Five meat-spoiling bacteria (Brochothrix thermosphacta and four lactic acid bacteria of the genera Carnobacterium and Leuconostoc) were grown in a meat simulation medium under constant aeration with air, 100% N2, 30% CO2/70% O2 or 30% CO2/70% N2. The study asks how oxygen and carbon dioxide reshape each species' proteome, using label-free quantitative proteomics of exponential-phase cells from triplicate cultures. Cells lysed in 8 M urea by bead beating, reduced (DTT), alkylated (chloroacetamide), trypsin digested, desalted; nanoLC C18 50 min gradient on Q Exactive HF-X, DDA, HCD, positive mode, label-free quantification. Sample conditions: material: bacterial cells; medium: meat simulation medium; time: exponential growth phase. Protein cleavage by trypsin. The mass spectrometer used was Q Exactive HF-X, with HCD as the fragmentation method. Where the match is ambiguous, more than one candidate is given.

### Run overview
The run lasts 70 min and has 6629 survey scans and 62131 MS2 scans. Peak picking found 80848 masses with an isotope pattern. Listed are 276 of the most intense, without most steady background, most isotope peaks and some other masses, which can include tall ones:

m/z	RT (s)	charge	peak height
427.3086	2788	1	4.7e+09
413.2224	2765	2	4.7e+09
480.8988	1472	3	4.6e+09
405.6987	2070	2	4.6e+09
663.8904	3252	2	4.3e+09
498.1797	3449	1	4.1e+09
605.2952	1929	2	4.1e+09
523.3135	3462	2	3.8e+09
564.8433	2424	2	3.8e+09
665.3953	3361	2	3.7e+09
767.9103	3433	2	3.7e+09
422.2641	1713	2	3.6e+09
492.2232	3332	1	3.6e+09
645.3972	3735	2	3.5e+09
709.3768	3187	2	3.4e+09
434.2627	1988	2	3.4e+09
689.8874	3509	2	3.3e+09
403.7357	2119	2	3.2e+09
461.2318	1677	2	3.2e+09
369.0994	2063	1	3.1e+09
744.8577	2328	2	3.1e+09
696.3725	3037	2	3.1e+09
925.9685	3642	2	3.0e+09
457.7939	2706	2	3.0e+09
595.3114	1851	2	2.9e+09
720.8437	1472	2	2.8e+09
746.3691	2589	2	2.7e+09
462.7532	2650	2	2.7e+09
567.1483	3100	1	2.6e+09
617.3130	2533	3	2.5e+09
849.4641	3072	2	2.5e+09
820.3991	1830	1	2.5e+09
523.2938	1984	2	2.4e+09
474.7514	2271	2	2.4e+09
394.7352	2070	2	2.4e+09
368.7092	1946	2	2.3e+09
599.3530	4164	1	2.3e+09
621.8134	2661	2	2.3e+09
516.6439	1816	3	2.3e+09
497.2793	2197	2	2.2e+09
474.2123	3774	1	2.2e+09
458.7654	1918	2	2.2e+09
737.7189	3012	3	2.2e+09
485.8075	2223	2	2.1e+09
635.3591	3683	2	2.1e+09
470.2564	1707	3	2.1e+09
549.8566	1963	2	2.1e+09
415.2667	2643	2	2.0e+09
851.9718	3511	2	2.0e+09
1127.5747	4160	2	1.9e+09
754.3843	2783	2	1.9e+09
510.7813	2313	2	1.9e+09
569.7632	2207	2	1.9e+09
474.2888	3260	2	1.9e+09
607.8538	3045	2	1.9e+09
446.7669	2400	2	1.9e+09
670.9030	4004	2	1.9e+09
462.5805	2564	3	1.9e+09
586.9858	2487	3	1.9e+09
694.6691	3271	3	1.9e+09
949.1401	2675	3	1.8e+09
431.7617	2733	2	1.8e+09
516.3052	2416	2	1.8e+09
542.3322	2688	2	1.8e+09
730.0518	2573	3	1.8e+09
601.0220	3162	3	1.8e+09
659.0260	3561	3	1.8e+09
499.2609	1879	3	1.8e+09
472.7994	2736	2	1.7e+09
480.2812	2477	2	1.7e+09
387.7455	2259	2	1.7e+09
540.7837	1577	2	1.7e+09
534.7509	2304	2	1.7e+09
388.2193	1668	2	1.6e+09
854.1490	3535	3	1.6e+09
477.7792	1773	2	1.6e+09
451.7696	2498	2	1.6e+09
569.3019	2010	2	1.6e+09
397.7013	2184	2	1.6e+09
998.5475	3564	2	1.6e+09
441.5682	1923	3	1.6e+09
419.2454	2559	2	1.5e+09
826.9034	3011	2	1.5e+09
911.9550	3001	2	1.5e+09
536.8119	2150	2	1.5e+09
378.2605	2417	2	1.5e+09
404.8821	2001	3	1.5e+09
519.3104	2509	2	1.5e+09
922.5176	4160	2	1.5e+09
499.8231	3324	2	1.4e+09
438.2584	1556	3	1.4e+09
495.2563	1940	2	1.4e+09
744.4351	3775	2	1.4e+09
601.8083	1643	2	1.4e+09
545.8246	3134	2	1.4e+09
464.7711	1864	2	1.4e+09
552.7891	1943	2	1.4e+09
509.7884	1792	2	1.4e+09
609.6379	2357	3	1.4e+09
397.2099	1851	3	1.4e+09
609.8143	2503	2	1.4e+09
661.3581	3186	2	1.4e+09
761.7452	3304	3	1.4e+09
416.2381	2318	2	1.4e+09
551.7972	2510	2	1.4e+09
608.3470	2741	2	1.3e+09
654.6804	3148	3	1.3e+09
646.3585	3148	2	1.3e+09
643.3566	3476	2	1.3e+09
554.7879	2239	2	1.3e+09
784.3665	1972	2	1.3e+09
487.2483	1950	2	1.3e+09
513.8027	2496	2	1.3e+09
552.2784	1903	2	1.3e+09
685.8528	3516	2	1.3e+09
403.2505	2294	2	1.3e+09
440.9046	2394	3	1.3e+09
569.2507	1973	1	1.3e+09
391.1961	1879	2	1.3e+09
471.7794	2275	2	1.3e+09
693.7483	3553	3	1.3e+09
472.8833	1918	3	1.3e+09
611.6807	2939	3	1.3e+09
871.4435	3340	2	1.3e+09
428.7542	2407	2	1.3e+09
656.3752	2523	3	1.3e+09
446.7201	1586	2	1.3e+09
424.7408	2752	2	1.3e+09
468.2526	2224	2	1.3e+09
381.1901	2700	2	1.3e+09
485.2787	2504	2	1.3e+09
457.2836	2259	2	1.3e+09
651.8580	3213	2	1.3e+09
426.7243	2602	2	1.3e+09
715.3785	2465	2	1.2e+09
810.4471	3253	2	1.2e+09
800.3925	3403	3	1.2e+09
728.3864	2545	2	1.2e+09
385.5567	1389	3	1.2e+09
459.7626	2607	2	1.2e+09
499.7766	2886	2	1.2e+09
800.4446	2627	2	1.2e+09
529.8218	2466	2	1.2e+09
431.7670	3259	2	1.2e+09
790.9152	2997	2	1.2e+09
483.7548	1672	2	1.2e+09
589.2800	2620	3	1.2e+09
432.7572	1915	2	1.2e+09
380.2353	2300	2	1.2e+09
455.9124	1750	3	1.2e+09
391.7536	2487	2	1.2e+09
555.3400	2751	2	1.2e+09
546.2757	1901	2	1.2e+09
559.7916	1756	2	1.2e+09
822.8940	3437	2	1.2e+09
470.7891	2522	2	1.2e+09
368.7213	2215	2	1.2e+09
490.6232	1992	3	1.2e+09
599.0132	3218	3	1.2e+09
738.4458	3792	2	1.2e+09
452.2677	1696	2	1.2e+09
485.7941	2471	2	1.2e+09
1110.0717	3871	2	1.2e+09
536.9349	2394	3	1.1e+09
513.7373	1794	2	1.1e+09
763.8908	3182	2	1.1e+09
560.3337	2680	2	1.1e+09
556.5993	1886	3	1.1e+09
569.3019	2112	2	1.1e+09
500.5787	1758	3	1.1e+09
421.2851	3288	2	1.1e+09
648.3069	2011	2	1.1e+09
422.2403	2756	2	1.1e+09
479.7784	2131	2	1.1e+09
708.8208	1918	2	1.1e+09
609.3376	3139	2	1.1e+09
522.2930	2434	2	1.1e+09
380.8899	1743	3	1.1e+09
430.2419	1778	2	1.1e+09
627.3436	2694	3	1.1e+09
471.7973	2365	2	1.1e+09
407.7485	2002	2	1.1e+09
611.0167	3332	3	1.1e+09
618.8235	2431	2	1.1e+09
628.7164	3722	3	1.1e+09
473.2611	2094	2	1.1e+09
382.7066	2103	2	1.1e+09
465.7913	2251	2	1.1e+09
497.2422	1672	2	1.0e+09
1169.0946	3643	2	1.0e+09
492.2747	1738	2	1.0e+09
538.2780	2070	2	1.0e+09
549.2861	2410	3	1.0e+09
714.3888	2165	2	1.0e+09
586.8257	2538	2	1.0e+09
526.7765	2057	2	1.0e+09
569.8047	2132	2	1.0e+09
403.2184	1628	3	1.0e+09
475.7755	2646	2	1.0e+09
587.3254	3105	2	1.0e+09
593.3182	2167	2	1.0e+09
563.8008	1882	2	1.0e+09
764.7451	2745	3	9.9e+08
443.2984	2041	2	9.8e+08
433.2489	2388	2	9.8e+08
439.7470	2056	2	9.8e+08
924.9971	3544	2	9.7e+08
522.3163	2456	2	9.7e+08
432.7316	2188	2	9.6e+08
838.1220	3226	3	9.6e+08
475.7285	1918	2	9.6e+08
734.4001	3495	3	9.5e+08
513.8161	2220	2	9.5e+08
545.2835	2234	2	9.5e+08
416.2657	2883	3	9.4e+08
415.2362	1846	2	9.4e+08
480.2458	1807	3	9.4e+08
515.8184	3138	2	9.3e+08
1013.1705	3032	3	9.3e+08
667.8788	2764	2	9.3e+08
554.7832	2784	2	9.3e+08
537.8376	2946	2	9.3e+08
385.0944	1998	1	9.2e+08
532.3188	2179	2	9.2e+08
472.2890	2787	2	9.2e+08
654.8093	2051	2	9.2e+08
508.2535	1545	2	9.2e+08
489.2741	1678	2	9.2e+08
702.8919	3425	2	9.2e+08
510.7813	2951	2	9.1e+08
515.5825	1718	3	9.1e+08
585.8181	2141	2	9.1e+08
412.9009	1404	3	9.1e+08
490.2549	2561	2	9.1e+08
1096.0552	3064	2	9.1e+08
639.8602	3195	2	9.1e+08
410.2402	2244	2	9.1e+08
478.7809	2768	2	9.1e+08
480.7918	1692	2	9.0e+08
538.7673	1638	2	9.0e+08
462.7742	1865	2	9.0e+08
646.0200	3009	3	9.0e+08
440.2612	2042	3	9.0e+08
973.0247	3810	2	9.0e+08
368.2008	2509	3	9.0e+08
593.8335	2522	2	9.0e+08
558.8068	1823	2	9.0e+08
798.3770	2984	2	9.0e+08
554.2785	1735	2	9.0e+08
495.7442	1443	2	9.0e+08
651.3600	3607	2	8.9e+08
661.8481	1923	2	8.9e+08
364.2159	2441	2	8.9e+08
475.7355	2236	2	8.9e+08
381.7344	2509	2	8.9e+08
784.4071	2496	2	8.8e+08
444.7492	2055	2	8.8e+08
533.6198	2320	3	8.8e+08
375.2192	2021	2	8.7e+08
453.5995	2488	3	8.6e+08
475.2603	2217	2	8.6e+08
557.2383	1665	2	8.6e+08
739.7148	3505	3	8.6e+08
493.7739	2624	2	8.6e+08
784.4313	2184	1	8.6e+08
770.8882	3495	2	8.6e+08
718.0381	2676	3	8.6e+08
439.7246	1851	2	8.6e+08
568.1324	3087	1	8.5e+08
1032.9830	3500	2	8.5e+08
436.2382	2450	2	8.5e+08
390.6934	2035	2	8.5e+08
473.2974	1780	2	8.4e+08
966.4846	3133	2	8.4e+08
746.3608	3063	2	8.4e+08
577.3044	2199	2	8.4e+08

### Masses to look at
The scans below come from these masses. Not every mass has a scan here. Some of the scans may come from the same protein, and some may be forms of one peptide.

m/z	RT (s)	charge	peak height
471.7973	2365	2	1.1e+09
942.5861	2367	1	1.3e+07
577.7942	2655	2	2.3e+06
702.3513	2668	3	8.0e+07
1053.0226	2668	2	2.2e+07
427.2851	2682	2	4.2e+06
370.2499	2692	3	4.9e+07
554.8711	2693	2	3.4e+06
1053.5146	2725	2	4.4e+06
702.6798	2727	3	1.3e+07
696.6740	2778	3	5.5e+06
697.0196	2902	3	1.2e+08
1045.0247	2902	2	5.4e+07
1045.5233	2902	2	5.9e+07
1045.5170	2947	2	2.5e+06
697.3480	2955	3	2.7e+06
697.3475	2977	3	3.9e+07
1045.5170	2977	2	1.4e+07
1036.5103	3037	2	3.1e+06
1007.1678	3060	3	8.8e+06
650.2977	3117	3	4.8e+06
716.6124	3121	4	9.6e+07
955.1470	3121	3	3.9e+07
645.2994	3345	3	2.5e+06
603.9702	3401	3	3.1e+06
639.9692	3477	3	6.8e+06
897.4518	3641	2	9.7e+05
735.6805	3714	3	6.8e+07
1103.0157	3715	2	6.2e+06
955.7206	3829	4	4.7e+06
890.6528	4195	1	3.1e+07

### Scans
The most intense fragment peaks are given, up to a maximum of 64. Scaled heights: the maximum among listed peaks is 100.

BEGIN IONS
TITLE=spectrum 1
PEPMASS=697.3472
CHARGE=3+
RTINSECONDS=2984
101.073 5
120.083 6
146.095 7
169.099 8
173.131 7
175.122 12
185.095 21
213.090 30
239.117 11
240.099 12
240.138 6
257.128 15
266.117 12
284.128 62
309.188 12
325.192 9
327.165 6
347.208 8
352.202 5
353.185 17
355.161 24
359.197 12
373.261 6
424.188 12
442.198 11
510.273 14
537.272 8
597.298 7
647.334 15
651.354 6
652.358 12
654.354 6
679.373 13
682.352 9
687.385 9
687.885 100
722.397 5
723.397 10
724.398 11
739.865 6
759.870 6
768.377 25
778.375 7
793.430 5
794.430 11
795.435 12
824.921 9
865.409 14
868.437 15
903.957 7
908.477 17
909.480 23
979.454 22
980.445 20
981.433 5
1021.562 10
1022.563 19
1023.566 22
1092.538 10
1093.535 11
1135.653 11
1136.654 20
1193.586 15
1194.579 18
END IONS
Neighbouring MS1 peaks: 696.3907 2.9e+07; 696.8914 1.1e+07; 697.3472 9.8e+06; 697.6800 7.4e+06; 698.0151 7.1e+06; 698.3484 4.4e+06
Interpretation: DPAASLGN[Deamidated]GLTINSMHYTAR 98%
Ions assigned: 169.099 internal PA; 175.122 y1; 185.095 a2; 213.090 b2; 240.138 internal PAA; 266.117 b3-H2O; 284.128 b3; 347.208 y3; 424.188 b5-H2O; 442.198 b5; 510.273 y4; 537.272 b6-H2O; 597.298 y10++; 647.334 y5; 682.352 y12++; 739.865 y13++; 759.870 y14-NH3++; 768.377 y14++; 778.375 y6; 824.921 y15++; 865.409 y7; 868.437 y16++; 903.957 y17++; 979.454 y8; 1092.538 y9; 1093.535 y9 isotope; 1193.586 y10

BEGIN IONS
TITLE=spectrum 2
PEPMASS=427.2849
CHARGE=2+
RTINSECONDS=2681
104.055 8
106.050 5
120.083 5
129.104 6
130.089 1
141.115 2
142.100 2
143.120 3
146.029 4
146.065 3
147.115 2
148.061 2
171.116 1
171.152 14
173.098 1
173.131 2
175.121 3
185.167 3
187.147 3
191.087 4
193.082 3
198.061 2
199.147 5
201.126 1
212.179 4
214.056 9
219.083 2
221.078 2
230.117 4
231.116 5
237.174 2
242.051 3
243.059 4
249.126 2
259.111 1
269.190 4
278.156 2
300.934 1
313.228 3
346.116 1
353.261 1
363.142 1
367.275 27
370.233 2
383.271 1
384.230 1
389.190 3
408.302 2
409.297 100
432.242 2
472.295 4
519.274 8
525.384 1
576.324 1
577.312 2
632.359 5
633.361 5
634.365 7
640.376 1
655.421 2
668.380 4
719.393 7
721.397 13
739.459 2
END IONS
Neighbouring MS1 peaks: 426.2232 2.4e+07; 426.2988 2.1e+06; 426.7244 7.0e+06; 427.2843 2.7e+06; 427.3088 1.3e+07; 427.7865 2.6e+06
Interpretation: no reliable match

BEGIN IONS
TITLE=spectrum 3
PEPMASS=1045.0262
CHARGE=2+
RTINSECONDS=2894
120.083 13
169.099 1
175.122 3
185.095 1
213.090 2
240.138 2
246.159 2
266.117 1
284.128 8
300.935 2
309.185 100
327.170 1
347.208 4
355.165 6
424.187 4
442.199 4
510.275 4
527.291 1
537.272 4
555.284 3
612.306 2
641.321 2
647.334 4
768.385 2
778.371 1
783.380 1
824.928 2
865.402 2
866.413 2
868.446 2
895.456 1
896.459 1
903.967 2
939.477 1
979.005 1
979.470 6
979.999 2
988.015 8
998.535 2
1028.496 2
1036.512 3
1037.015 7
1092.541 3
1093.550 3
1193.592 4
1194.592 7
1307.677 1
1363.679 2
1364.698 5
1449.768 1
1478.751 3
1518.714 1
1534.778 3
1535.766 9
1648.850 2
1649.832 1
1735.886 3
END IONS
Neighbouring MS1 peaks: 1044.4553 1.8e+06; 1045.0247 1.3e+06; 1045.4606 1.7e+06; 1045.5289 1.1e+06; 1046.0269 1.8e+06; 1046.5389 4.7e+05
Compared with scan 1, this peptide measures about 0.98 Da lighter. Shared peaks include scan 1's y1, y3, y4, y5, y6, y7, y9 and y10.
Interpretation: DPAASLGNGLTINSMHYTAR 99%
Ions assigned: 175.122 y1; 185.095 a2; 213.090 b2; 240.138 internal PAA; 246.159 y2; 266.117 b3-H2O; 284.128 b3; 327.170 a4; 347.208 y3; 355.165 b4; 424.187 b5-H2O; 442.199 b5; 510.275 y4; 527.291 a6; 537.272 b6-H2O; 555.284 b6; 612.306 b7; 647.334 y5; 778.371 y6; 783.380 b9; 865.402 y7; 866.413 y7 isotope; 896.459 b10; 1036.512 parent-NH3++; 1037.015 parent-NH3++ isotope; 1092.541 y9; 1093.550 y9 isotope; 1193.592 y10

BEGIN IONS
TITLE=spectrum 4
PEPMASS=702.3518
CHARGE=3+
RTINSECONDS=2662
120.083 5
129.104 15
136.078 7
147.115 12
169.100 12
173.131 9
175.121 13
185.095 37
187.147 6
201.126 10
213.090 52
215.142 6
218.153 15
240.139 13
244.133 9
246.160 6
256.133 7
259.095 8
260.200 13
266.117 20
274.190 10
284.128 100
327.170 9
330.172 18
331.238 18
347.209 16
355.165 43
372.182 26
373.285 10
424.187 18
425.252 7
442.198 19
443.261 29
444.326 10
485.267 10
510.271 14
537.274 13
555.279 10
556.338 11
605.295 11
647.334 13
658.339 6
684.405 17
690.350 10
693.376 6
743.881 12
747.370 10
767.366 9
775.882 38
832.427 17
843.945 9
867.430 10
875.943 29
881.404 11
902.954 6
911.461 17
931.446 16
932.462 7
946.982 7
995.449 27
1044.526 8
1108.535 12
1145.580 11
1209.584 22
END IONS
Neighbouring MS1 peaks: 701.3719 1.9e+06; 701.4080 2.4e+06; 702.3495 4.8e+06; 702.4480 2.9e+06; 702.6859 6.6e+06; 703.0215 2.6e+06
Against scan 3, this peptide measures about 16.00 Da heavier. The peaks in common include that scan's b4, b5, b6, y1, y2, y3, y4 and y5. Shifted by that mass: scan 3's y7 to 881.404, y9 to 1108.535, y10 to 1209.584.
Interpretation: DPAASLGNGLTINSM[Oxidation]HYTAR 99%
Ions assigned: 136.078 imm Y; 169.100 internal PA; 173.131 internal SL-CO; 175.121 y1; 185.095 a2; 187.147 internal LT-CO; 201.126 internal SL; 213.090 b2; 215.142 internal LT; 240.139 internal PAA; 246.160 y2; 256.133 a3; 266.117 b3-H2O; 284.128 b3; 327.170 a4; 347.209 y3; 355.165 b4; 424.187 b5-H2O; 442.198 b5; 510.271 y4; 537.274 b6-H2O; 555.279 b6; 605.295 y10++; 647.334 y5; 690.350 y12++; 743.881 y14-CH4SO++; 747.370 y13++; 767.366 y14-NH3++; 775.882 y14++; 832.427 y15++; 843.945 y16-CH4SO++; 867.430 y16-NH3++; 875.943 y16++; 881.404 y7; 902.954 y17-NH3++; 911.461 y17++; 931.446 y8-CH4SO; 946.982 y18++; 995.449 y8; 1108.535 y9; 1145.580 y10-CH4SO; 1209.584 y10

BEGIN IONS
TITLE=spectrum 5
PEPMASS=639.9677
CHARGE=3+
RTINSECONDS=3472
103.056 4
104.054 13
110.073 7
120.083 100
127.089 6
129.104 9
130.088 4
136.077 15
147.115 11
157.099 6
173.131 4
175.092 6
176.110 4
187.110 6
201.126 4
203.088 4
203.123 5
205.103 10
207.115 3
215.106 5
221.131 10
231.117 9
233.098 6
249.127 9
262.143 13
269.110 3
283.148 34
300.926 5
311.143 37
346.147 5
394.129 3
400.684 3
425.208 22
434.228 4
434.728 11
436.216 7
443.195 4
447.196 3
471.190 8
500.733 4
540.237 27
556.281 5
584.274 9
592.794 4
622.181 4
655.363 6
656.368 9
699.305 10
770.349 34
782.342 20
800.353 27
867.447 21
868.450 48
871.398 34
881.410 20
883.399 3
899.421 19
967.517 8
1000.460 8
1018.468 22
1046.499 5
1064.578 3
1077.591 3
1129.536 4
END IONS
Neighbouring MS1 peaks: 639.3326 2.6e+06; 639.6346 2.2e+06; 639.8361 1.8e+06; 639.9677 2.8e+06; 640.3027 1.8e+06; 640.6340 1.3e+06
Interpretation: AMMHLDTVFTMVDYDK as its M+1 isotope 99%
Ions assigned: 104.054 imm M; 110.073 imm H; 120.083 imm F; 129.104 y1-H2O; 130.088 y1-NH3; 136.077 imm Y; 147.115 y1; 173.131 internal TV-CO; 175.092 a2; 187.110 internal VD-CO; 201.126 internal TV; 203.088 b2; 203.123 internal MV-CO; 205.103 internal TM-CO; 215.106 internal VD; 221.131 internal FT-CO; 231.117 internal MV; 233.098 internal TM; 249.127 internal FT; 262.143 y2; 269.110 internal MH; 346.147 internal MVD; 394.129 internal DYD; 400.684 b7++; 425.208 y3; 443.195 a4; 447.196 internal TMVD; 471.190 b4; 500.733 y8-H2O++; 540.237 y4; 556.281 a5; 584.274 b5; 699.305 b6; 770.349 y6; 782.342 b7-H2O; 800.353 b7; 871.398 y7; 881.410 b8-H2O; 899.421 b8; 1000.460 y8-H2O; 1018.468 y8; 1046.499 b9; 1129.536 b10-H2O

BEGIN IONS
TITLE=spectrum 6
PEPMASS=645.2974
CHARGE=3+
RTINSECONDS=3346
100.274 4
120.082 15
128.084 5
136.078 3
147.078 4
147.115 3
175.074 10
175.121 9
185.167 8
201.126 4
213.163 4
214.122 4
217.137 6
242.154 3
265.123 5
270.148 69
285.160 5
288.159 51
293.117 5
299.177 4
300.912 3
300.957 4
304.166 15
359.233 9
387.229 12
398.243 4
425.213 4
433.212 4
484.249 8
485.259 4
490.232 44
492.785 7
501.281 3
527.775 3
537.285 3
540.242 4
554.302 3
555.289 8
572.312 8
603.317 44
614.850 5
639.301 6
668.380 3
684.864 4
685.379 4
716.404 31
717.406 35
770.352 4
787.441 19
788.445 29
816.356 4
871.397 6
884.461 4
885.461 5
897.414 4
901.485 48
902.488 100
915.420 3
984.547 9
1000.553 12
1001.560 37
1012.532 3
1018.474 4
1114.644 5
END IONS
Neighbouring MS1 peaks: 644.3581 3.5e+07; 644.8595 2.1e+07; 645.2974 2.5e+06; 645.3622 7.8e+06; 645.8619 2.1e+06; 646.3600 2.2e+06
Interpretation: AMM[Oxidation]HLDTVFTMVDYDK as its M+1 isotope 45%; else AM[Oxidation]MHLDTVFTMVDYDK as its M+1 isotope 20%
Ions assigned, assuming the first: 120.082 imm F; 136.078 imm Y; 147.115 y1; 425.213 y3; 540.242 y4; 639.301 y5; 770.352 y6; 816.356 b7; 871.397 y7; 897.414 b8-H2O; 915.420 b8; 1018.474 y8

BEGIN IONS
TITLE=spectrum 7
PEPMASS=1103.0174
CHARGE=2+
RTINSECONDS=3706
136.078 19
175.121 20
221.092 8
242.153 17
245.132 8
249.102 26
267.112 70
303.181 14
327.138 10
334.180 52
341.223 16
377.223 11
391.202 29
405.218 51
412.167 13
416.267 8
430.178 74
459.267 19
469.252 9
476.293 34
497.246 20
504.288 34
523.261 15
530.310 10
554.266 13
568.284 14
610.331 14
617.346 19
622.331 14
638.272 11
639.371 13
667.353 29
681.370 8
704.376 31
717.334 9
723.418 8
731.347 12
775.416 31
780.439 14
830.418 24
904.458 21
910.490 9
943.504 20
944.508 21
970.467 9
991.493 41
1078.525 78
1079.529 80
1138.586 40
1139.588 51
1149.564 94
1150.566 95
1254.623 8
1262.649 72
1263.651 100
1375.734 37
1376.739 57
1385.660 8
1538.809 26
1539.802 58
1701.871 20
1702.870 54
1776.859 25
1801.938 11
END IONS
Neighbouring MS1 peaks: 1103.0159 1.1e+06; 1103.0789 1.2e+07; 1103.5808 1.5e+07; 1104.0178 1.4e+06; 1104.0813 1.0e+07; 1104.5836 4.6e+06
Interpretation: EHYPFFMDPMPNLYFTR 90%
Ions assigned: 136.078 imm Y; 175.121 y1; 249.102 b2-H2O; 267.112 b2; 412.167 b3-H2O; 430.178 b3; 910.490 y7; 1138.586 y9; 1139.588 y9 isotope

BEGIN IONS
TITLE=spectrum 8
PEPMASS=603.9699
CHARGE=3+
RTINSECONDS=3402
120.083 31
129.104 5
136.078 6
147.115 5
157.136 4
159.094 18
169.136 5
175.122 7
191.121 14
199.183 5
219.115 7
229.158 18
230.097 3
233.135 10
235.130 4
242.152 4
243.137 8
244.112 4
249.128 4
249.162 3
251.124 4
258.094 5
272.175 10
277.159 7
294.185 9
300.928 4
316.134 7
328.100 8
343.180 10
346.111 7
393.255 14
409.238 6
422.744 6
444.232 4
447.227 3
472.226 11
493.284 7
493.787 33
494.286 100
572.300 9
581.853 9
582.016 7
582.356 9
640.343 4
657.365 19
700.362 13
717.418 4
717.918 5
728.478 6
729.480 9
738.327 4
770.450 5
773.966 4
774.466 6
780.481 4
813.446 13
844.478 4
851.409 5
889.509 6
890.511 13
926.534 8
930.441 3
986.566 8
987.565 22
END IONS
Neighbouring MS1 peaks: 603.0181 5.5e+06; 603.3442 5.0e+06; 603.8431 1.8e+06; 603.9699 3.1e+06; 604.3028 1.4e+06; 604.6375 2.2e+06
Interpretation: ESM[Oxidation]FMEIIIQYHPR 90%; else ESMFM[Oxidation]EIIIQYHPR 5%
Ions assigned, assuming the first: 120.083 imm F; 136.078 imm Y; 175.122 y1; 272.175 y2; 346.111 b3-H2O; 409.238 y3; 572.300 y4; 700.362 y5; 813.446 y6; 926.534 y7

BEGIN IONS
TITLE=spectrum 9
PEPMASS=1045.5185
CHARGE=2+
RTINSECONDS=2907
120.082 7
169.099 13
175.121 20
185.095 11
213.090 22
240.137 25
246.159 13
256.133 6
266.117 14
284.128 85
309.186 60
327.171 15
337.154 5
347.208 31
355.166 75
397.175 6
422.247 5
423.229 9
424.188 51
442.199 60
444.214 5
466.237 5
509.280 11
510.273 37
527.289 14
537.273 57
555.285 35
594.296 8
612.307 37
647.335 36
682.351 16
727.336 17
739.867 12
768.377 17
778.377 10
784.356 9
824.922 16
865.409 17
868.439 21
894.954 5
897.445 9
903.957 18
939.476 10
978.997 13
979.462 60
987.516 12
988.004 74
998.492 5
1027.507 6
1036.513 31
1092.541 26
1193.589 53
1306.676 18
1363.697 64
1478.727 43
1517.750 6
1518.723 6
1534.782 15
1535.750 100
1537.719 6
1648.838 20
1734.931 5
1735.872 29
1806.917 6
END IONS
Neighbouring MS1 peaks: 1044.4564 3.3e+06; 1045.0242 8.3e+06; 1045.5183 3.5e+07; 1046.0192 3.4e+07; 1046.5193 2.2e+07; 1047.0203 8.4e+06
The same neutral mass as scan 1, in a different charge state. The peaks in common include that scan's y9, y10, y12++, y13++, y14++, y15++, y16++ and y17++.
Interpretation: DPAASLGN[Deamidated]GLTINSMHYTAR 99%
Ions assigned: 169.099 internal PA; 175.121 y1; 185.095 a2; 213.090 b2; 240.137 internal PAA; 246.159 y2; 256.133 a3; 266.117 b3-H2O; 284.128 b3; 327.171 a4; 337.154 b4-H2O; 347.208 y3; 355.166 b4; 424.188 b5-H2O; 442.199 b5; 510.273 y4; 527.289 a6; 537.273 b6-H2O; 555.285 b6; 594.296 b7-H2O; 612.307 b7; 647.335 y5; 682.351 y12++; 727.336 b8; 739.867 y13++; 768.377 y14++; 778.377 y6; 784.356 b9; 824.922 y15++; 865.409 y7; 868.439 y16++; 894.954 y17-H2O++; 897.445 b10; 903.957 y17++; 939.476 y18++; 978.997 y19-H2O++; 979.462 y8; 988.004 y19++; 998.492 b11; 1036.513 parent-H2O++; 1092.541 y9; 1193.589 y10; 1306.676 y11; 1363.697 y12; 1478.727 y13; 1517.750 y14-H2O; 1518.723 y14-NH3; 1535.750 y14; 1648.838 y15; 1735.872 y16; 1806.917 y17

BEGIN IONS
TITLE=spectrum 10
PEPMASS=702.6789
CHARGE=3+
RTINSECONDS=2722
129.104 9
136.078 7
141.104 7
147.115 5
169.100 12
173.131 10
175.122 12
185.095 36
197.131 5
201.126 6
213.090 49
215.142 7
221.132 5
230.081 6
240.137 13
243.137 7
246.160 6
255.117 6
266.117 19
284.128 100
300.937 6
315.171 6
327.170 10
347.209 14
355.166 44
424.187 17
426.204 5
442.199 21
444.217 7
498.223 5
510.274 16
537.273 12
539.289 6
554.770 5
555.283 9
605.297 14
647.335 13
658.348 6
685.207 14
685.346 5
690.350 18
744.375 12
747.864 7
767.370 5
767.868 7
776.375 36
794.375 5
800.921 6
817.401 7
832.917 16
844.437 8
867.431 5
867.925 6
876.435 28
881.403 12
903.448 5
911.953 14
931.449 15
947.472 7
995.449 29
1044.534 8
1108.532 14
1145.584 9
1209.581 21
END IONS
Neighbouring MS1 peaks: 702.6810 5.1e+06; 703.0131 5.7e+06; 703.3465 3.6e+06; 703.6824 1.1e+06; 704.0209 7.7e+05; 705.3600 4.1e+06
Against scan 4, this peptide measures about 0.98 Da heavier. Recurring here: scan 4's y4, y5, y7, y8, y9, y10, y10++ and y12++. Moved by the same mass, divided by the ion's charge: scan 4's y13++ to 747.864, y14++ to 776.375, y15++ to 832.917, y16++ to 876.435, y17++ to 911.953.
Interpretation: DPAASLGN[Deamidated]GLTINSM[Oxidation]HYTAR 99%
Ions assigned: 136.078 imm Y; 141.104 internal PA-CO; 169.100 internal PA; 173.131 internal SL-CO; 175.122 y1; 185.095 a2; 197.131 internal LT-H2O; 201.126 internal SL; 213.090 b2; 215.142 internal LT; 230.081 internal GN[Deamidated]G; 240.137 internal PAA; 246.160 y2; 266.117 b3-H2O; 284.128 b3; 315.171 internal INS; 327.170 a4; 347.209 y3; 355.166 b4; 424.187 b5-H2O; 442.199 b5; 510.274 y4; 537.273 b6-H2O; 554.770 y9++; 555.283 b6; 605.297 y10++; 647.335 y5; 658.348 y12-CH4SO++; 690.350 y12++; 744.375 y14-CH4SO++; 747.864 y13++; 767.370 y14-H2O++; 767.868 y14-NH3++; 776.375 y14++; 794.375 y6; 800.921 y15-CH4SO++; 817.401 y7-CH4SO; 832.917 y15++; 844.437 y16-CH4SO++; 867.431 y16-H2O++; 867.925 y16-NH3++; 876.435 y16++; 881.403 y7; 903.448 y17-NH3++; 911.953 y17++; 931.449 y8-CH4SO; 947.472 y18++; 995.449 y8; 1044.534 y9-CH4SO; 1108.532 y9; 1145.584 y10-CH4SO; 1209.581 y10

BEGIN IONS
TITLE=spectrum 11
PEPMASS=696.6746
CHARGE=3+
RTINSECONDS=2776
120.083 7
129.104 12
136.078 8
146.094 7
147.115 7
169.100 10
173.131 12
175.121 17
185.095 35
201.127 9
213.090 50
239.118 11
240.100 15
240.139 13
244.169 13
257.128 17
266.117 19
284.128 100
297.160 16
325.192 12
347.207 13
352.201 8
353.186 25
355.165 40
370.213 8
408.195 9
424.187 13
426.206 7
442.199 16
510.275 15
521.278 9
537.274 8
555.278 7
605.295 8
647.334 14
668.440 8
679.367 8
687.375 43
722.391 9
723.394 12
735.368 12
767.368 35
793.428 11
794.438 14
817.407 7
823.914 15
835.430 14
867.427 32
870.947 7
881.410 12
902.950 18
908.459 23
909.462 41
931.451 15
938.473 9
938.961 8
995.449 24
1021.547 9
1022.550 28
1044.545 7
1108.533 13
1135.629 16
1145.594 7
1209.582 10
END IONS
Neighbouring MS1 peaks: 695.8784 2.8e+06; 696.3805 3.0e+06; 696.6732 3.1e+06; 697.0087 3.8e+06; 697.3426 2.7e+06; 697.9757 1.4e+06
Compared with scan 4, this peptide measures about 17.03 Da lighter. Shared peaks include scan 4's y3, y4, y5, y7, y8, y9, y10 and y10++. Shifted by that mass, divided by the ion's charge: scan 4's y14++ to 767.368, y15++ to 823.914, y16++ to 867.427, y17++ to 902.950, y18++ to 938.473.
Interpretation: DPAASLGN[Ammonia-loss]GLTINSM[Oxidation]HYTAR 70%
Ions assigned: 136.078 imm Y; 169.100 internal PA; 173.131 internal SL-CO; 175.121 y1; 185.095 a2; 201.127 internal SL; 213.090 b2; 240.139 internal PAA; 266.117 b3-H2O; 284.128 b3; 347.207 y3; 355.165 b4; 424.187 b5-H2O; 442.199 b5; 510.275 y4; 537.274 b6-H2O; 555.278 b6; 605.295 y10++; 647.334 y5; 735.368 y14-CH4SO++; 767.368 y14++; 817.407 y7-CH4SO; 823.914 y15++; 835.430 y16-CH4SO++; 867.427 y16++; 870.947 y17-CH4SO++; 881.410 y7; 902.950 y17++; 931.451 y8-CH4SO; 938.473 y18++; 995.449 y8; 1108.533 y9; 1209.582 y10

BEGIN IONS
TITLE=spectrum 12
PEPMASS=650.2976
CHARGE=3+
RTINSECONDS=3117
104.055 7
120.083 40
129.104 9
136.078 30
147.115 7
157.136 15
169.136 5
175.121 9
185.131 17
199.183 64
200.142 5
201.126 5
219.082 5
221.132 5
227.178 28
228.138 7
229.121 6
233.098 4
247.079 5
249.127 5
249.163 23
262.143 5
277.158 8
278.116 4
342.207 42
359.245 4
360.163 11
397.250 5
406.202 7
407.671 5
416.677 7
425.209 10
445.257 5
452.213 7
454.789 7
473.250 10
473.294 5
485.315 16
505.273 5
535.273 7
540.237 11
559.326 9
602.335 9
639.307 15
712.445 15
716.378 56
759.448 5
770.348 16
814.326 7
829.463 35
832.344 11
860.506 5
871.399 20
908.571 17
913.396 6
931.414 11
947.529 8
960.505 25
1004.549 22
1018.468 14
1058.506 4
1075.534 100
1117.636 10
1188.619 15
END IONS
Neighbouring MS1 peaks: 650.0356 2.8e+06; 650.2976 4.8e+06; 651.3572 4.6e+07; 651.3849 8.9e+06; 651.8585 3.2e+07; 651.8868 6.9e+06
Interpretation: AM[Oxidation]M[Oxidation]HLDTVFTMVDYDK 99%
Ions assigned: 104.055 imm M; 120.083 imm F; 129.104 y1-H2O; 136.078 imm Y; 147.115 y1; 219.082 b2; 262.143 y2; 407.671 b7-H2O++; 416.677 b7++; 425.209 y3; 540.237 y4; 639.307 y5; 770.348 y6; 814.326 b7-H2O; 832.344 b7; 871.399 y7; 913.396 b8-H2O; 931.414 b8; 1018.468 y8

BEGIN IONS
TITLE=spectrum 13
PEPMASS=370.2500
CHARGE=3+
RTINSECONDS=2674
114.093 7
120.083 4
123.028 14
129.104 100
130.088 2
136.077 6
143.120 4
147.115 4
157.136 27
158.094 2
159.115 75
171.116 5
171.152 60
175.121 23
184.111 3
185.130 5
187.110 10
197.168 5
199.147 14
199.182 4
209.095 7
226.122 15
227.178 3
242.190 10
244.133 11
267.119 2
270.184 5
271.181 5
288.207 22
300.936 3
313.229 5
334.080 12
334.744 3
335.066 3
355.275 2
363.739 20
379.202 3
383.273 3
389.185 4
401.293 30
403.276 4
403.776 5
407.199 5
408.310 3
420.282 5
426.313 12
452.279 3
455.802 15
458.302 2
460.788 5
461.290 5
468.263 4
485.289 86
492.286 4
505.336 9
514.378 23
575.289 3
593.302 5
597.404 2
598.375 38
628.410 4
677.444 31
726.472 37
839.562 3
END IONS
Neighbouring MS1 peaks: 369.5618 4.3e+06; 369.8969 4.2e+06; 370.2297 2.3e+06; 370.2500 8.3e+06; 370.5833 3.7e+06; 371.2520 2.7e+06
Interpretation: VVAIKIPNVR 99%
Ions assigned: 158.094 y1-NH3; 171.152 a2; 175.121 y1; 199.147 b2; 242.190 a3; 270.184 b3; 313.229 internal AIK; 355.275 a4; 363.739 y6++; 383.273 b4; 420.282 y7++; 426.313 internal AIKI; 455.802 y8++; 468.263 y4-NH3; 485.289 y4; 505.336 y9++; 598.375 y5; 726.472 y6; 839.562 y7
Probably co-isolated: SVDKYLLIR (3+, m/z 369.56): 187.110 b2; 288.207 y2; 401.293 y3; 514.378 y4; 593.302 b5; 677.444 y5

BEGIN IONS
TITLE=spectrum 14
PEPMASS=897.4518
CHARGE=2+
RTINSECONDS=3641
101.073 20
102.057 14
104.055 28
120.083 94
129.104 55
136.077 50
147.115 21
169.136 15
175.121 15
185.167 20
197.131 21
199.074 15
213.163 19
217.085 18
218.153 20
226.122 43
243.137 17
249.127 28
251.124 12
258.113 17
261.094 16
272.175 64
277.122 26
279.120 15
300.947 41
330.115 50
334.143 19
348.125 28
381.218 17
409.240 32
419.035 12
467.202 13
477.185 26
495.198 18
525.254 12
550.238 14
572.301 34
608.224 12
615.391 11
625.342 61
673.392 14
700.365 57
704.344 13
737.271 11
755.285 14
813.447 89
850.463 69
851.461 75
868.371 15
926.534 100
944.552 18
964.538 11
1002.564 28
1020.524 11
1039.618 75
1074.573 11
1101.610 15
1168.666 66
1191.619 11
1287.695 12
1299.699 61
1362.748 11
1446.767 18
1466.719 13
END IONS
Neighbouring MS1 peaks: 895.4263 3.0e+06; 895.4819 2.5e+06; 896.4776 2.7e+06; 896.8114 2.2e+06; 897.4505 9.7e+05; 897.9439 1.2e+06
Against scan 8, this peptide measures about 16.00 Da lighter. Recurring here: scan 8's y1, y2, y3, y4, y5, y6 and y7.
Interpretation: ESMFMEIIIQYHPR 99%
Ions assigned: 101.073 imm Q; 102.057 a1; 104.055 imm M; 120.083 imm F; 136.077 imm Y; 175.121 y1; 199.074 b2-H2O; 217.085 b2; 243.137 internal EI; 251.124 internal MF-CO; 261.094 internal ME; 272.175 y2; 279.120 internal MF; 330.115 b3-H2O; 348.125 b3; 409.240 y3; 467.202 a4; 477.185 b4-H2O; 495.198 b4; 572.301 y4; 608.224 b5-H2O; 700.365 y5; 737.271 b6-H2O; 755.285 b6; 813.447 y6; 868.371 b7; 926.534 y7; 1039.618 y8; 1168.666 y9; 1299.699 y10; 1446.767 y11

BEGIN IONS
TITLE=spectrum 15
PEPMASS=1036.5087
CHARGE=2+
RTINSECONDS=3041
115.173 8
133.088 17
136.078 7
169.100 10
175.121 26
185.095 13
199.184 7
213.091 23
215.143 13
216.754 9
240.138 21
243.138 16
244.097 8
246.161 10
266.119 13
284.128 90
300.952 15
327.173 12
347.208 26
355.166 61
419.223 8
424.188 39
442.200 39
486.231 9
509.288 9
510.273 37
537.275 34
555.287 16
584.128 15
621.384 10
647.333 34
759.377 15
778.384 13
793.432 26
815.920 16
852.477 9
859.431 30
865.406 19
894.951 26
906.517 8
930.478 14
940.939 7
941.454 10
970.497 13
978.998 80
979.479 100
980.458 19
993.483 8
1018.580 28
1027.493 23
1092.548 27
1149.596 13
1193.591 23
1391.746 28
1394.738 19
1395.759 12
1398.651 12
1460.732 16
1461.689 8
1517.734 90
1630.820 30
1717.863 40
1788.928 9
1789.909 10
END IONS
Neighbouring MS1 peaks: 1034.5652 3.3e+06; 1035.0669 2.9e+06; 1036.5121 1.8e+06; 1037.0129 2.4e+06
Compared with scan 3, this peptide measures about 17.03 Da lighter. Recurring here: scan 3's y2, y3, y4, y5, y6, y7, y9 and y10.
Interpretation: DPAASLGN[Ammonia-loss]GLTINSMHYTAR 70%
Ions assigned: 136.078 imm Y; 169.100 internal PA; 175.121 y1; 185.095 a2; 213.091 b2; 215.143 internal LT; 240.138 internal PAA; 246.161 y2; 266.119 b3-H2O; 284.128 b3; 327.173 a4; 347.208 y3; 355.166 b4; 424.188 b5-H2O; 442.200 b5; 510.273 y4; 537.275 b6-H2O; 555.287 b6; 647.333 y5; 759.377 y14++; 778.384 y6; 815.920 y15++; 859.431 y16++; 865.406 y7; 894.951 y17++; 930.478 y18++; 940.939 b19-NH3++; 970.497 y19-NH3++; 978.998 y19++; 1027.493 parent-H2O++; 1092.548 y9; 1193.591 y10; 1460.732 y13; 1517.734 y14; 1630.820 y15; 1717.863 y16

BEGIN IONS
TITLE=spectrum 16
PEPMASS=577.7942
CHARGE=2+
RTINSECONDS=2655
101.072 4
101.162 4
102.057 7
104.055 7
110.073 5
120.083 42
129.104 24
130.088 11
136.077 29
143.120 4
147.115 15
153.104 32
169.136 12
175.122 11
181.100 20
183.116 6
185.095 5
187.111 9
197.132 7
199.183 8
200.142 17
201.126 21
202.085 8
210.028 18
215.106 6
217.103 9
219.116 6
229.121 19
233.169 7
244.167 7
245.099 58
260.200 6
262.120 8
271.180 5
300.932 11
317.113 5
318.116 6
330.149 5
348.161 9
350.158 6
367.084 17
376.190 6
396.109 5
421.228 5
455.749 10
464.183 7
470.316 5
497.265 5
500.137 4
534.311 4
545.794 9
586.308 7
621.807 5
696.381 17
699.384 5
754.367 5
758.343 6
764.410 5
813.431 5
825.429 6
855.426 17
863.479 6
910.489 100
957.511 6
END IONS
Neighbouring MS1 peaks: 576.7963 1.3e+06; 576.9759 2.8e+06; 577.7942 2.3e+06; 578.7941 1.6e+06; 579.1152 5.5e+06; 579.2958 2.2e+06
Interpretation: PM[Oxidation]PNLYFTR 98%
Ions assigned: 104.055 imm M; 120.083 imm F; 136.077 imm Y; 175.122 y1; 181.100 b2-CH4SO; 217.103 a2; 245.099 b2; 455.749 y7++; 545.794 parent-CH4SO++; 586.308 y4; 699.384 y5; 813.431 y6; 910.489 y7

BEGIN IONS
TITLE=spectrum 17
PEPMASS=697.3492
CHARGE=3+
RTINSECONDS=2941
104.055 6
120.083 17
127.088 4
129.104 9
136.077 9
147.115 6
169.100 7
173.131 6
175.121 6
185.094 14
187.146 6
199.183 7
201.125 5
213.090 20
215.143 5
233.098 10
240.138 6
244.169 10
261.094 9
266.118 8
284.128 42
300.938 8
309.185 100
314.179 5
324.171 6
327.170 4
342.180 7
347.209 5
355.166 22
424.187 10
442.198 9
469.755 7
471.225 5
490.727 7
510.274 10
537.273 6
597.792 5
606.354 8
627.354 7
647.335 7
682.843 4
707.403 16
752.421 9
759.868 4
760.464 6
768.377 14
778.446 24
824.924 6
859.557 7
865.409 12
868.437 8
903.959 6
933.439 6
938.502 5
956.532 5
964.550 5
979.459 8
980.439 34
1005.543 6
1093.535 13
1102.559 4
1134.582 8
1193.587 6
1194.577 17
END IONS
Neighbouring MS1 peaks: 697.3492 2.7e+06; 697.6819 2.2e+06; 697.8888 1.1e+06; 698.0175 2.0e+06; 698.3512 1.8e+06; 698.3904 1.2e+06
Same neutral mass as scan 9, in a different charge state. A modification may sit on another residue here, which would move the fragments between the two sites. Shared peaks include that scan's y3, y4, y5, y7, y14++, y15++, y16++ and y17++.
Interpretation: DPAASLGNGLTIN[Deamidated]SMHYTAR 99%
Ions assigned: 104.055 imm M; 136.077 imm Y; 169.100 internal PA; 173.131 internal SL-CO; 175.121 y1; 185.094 a2; 187.146 internal LT-CO; 201.125 internal SL; 213.090 b2; 215.143 internal LT; 240.138 internal PAA; 266.118 b3-H2O; 284.128 b3; 324.171 y5++; 327.170 a4; 342.180 internal LGNG; 347.209 y3; 355.166 b4; 424.187 b5-H2O; 442.198 b5; 490.727 y8++; 510.274 y4; 537.273 b6-H2O; 597.792 y10++; 647.335 y5; 682.843 y12++; 759.868 y14-NH3++; 768.377 y14++; 824.924 y15++; 865.409 y7; 868.437 y16++; 903.959 y17++; 980.439 y8; 1194.577 y10

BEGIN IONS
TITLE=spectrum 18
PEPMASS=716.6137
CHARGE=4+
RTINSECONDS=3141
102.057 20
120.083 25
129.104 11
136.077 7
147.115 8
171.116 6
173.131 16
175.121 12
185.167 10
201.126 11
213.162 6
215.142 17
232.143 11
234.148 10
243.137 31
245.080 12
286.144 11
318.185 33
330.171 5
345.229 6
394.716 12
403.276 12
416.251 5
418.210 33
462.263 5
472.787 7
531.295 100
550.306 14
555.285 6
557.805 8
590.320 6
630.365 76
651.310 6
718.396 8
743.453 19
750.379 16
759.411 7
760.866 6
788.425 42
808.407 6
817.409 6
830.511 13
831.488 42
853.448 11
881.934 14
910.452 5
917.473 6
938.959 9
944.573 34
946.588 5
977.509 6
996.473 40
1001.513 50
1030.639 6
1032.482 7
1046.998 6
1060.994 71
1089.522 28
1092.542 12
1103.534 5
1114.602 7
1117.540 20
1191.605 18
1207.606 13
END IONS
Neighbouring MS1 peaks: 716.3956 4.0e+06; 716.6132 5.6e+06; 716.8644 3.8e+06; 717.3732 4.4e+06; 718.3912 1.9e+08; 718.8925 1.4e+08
Interpretation: GVEVWLDRDHPESIEGGDELVLNER 99%
Ions assigned: 102.057 imm E; 129.104 a2; 173.131 internal SI-CO; 175.121 y1; 185.167 internal LV-CO; 201.126 internal SI; 213.162 internal LV; 215.142 internal IE-CO; 243.137 internal IE; 245.080 internal DE; 286.144 b3; 330.171 internal ESI; 418.210 y3; 531.295 y4; 630.365 y5; 743.453 y6; 760.866 b13++; 808.407 b14-H2O++; 817.409 b14++; 881.934 b15++; 910.452 b16++; 938.959 b17++; 996.473 b18++; 1060.994 b19++; 1117.540 b20++; 1207.606 b10
Probably co-isolated: LGFIGGQEGEVIGR (2+, m/z 716.39): 171.116 b2; 232.143 y2; 318.185 b3; 345.229 y3; 759.411 y7; 1001.513 y10; 1114.602 y11

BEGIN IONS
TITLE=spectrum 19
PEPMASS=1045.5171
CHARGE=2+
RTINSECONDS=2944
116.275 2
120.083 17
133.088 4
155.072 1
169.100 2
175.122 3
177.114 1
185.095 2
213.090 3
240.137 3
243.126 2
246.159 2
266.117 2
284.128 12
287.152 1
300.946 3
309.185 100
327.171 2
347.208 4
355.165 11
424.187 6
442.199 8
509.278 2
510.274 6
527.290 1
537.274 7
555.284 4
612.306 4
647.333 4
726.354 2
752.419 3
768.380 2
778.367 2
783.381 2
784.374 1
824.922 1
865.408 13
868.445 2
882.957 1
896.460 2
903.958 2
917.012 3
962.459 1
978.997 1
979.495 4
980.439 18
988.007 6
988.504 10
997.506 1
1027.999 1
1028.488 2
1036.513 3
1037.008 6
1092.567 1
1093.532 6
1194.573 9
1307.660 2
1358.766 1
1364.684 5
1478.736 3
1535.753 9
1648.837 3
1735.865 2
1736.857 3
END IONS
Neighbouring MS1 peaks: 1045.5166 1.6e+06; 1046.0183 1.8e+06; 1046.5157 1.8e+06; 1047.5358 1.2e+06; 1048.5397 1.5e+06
Same neutral mass as scan 1, at another charge. A modification may sit on another residue here, which would move the fragments between the two sites. The peaks in common include scan 1's y3, y4, y5, y7, y14++, y15++, y16++ and y17++.
Interpretation: DPAASLGNGLTIN[Deamidated]SMHYTAR 99%
Ions assigned: 169.100 internal PA; 175.122 y1; 185.095 a2; 213.090 b2; 240.137 internal PAA; 246.159 y2; 266.117 b3-H2O; 284.128 b3; 327.171 a4; 347.208 y3; 355.165 b4; 424.187 b5-H2O; 442.199 b5; 510.274 y4; 527.290 a6; 537.274 b6-H2O; 555.284 b6; 612.306 b7; 647.333 y5; 726.354 b8; 768.380 y14++; 783.381 b9; 824.922 y15++; 865.408 y7; 868.445 y16++; 896.460 b10; 903.958 y17++; 978.997 y19-H2O++; 979.495 b11-H2O; 980.439 y8; 988.007 y19++; 988.504 y19++ isotope; 997.506 b11; 1036.513 parent-H2O++; 1037.008 parent-NH3++; 1093.532 y9; 1194.573 y10; 1307.660 y11; 1364.684 y12; 1478.736 y13; 1535.753 y14; 1648.837 y15; 1735.865 y16; 1736.857 y16 isotope

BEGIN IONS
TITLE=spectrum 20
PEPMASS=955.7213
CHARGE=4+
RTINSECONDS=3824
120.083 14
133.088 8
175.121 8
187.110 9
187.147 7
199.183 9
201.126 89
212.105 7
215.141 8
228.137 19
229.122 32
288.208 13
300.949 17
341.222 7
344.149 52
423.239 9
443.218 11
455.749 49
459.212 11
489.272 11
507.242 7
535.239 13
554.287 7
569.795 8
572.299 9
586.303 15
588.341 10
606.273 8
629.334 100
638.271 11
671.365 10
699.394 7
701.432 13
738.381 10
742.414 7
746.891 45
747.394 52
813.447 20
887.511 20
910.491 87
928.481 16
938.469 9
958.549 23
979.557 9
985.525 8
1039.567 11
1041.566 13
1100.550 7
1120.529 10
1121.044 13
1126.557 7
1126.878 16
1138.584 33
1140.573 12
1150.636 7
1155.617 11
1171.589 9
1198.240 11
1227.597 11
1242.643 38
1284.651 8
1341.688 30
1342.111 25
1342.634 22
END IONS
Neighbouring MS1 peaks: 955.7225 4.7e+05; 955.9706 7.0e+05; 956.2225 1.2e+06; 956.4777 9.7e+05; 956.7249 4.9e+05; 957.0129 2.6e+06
Compared with scan 7, the neutral mass is about 1614.84 Da heavier. Recurring here: that scan's y1, y7 and y9.
Interpretation: DIDVTTSNLVDISNKEHYPFFMDPMPNLYFTR 90%
Ions assigned: 120.083 imm F; 175.121 y1; 201.126 a2; 229.122 b2; 344.149 b3; 423.239 y3; 443.218 b4; 455.749 y7++; 569.795 y9++; 586.303 y4; 638.271 internal PFFMD; 699.394 y5; 813.447 y6; 910.491 y7; 1126.557 y28+++; 1138.584 y9

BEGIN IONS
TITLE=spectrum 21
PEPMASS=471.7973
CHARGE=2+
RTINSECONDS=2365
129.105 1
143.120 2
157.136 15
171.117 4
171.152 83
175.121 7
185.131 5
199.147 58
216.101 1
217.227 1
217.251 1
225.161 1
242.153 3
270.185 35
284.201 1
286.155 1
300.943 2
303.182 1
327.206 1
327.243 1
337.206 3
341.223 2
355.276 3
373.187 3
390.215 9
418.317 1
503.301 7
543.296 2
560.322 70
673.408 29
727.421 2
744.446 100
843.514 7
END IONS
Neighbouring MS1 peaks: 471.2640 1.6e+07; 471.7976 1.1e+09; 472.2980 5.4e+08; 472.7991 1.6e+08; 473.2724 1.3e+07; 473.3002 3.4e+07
Interpretation: VVAIGISQR 99%
Ions assigned: 143.120 internal VA-CO; 157.136 internal AI-CO; 171.117 internal VA; 171.152 a2; 175.121 y1; 185.131 internal AI; 199.147 b2; 216.101 internal SQ; 242.153 internal AIG; 270.185 b3; 284.201 internal VAI; 286.155 y2-NH3; 303.182 y2; 337.206 y6++; 341.223 internal VAIG; 373.187 y3-NH3; 390.215 y3; 503.301 y4; 543.296 y5-NH3; 560.322 y5; 673.408 y6; 727.421 y7-NH3; 744.446 y7; 843.514 y8

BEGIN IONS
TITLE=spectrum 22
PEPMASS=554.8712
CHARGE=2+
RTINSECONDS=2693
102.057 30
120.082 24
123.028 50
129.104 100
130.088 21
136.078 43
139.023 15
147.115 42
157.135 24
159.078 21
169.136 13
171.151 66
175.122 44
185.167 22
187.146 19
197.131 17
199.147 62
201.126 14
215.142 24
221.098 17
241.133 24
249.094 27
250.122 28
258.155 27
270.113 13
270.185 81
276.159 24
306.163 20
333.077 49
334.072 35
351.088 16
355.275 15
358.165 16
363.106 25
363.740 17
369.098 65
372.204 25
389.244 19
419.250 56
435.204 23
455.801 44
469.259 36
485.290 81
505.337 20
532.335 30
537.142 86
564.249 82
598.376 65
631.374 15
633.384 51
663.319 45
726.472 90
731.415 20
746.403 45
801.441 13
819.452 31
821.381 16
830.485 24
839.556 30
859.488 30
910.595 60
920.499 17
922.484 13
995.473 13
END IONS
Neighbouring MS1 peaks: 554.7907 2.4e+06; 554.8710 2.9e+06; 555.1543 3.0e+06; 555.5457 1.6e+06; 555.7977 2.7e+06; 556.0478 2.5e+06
The same neutral mass as scan 13, in a different charge state and at about the same time. Shared peaks include scan 13's y1, y4, y5, y6, y6++, y7, y8++ and y9++.
Interpretation: VVAIKIPNVR 99%
Ions assigned: 171.151 a2; 175.122 y1; 199.147 b2; 270.185 b3; 355.275 internal IKI; 363.740 y6++; 455.801 y8++; 485.290 y4; 505.337 y9++; 598.376 y5; 726.472 y6; 839.556 y7; 910.595 y8

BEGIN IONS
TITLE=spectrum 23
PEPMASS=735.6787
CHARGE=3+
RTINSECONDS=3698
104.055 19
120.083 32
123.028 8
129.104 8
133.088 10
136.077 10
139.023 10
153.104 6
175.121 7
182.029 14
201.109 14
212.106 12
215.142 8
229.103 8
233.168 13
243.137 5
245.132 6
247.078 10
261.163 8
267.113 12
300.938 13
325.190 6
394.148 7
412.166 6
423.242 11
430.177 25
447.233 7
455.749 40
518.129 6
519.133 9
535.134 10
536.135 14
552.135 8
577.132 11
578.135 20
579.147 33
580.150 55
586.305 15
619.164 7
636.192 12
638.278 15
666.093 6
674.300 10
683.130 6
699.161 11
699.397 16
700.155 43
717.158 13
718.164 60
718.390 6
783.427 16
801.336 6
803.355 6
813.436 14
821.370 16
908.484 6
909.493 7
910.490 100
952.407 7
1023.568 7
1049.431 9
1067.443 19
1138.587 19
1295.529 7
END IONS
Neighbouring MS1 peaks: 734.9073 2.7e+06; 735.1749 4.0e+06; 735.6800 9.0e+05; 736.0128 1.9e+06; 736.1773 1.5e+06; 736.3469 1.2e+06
The same neutral mass as scan 7, in a different charge state and at about the same time. Recurring here: that scan's b2, b3, y1, y7 and y9.
Interpretation: EHYPFFMDPMPNLYFTR 99%
Ions assigned: 104.055 imm M; 120.083 imm F; 136.077 imm Y; 175.121 y1; 201.109 internal PM-CO; 212.106 internal PN; 229.103 internal PM; 245.132 internal PF; 247.078 internal MD; 267.113 b2; 325.190 internal PNL; 394.148 internal FMD; 412.166 b3-H2O; 423.242 y3; 430.177 b3; 447.233 y7-NH3++; 455.749 y7++; 586.305 y4; 674.300 b5; 699.397 y5; 803.355 b6-H2O; 813.436 y6; 821.370 b6; 910.490 y7; 952.407 b7; 1049.431 b8-H2O; 1067.443 b8; 1138.587 y9; 1295.529 b10

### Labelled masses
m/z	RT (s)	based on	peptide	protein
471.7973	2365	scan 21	VVAIGISQR	arcA
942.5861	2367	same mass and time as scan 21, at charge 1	VVAIGISQR	arcA
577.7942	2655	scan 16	PM[Oxidation]PNLYFTR	arcA
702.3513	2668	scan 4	DPAASLGNGLTINSM[Oxidation]HYTAR	arcA
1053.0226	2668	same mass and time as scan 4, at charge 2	DPAASLGNGLTINSM[Oxidation]HYTAR	arcA
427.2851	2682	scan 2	unlabelled	-
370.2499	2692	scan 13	VVAIKIPNVR	arcA
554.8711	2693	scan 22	VVAIKIPNVR	arcA
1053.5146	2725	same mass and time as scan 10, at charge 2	DPAASLGN[Deamidated]GLTINSM[Oxidation]HYTAR	arcA
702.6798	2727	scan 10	DPAASLGN[Deamidated]GLTINSM[Oxidation]HYTAR	arcA
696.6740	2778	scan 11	DPAASLGN[Ammonia-loss]GLTINSM[Oxidation]HYTAR (uncertain)	arcA, if the peptide is right
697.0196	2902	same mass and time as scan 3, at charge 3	DPAASLGNGLTINSMHYTAR	arcA
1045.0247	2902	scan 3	DPAASLGNGLTINSMHYTAR	arcA
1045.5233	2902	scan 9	DPAASLGN[Deamidated]GLTINSMHYTAR	arcA
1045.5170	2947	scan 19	DPAASLGNGLTIN[Deamidated]SMHYTAR	arcA
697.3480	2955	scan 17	DPAASLGNGLTIN[Deamidated]SMHYTAR	arcA
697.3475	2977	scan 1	DPAASLGN[Deamidated]GLTINSMHYTAR	arcA
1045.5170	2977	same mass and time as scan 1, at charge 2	DPAASLGN[Deamidated]GLTINSMHYTAR	arcA
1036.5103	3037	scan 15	DPAASLGN[Ammonia-loss]GLTINSMHYTAR (uncertain)	arcA, if the peptide is right
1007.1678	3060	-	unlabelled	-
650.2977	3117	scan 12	AM[Oxidation]M[Oxidation]HLDTVFTMVDYDK	arcA
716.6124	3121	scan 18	GVEVWLDRDHPESIEGGDELVLNER	arcA
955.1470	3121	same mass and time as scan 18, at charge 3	GVEVWLDRDHPESIEGGDELVLNER	arcA
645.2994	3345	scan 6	AMM[Oxidation]HLDTVFTMVDYDK as its M+1 isotope (only a guess)	arcA, if the peptide is right
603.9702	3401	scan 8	ESM[Oxidation]FMEIIIQYHPR (site uncertain)	arcA
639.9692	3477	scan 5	AMMHLDTVFTMVDYDK as its M+1 isotope	arcA
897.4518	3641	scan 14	ESMFMEIIIQYHPR	arcA
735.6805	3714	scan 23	EHYPFFMDPMPNLYFTR	arcA
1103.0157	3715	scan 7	EHYPFFMDPMPNLYFTR	arcA
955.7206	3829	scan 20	DIDVTTSNLVDISNKEHYPFFMDPMPNLYFTR	arcA
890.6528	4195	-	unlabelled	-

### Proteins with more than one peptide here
- Scans 1, 3, 4, 5, 7, 8, 9, 10, 12, 13, 14, 16, 17, 18, 19, 20, 21, 22 and 23: 9 peptides of Arginine deiminase (arcA, A0AAW9JM70). These scans cover residues 129-180, 183-196, 201-234 and 257-282 of its 412 residues. Scans 6, 11 and 15 may belong here too.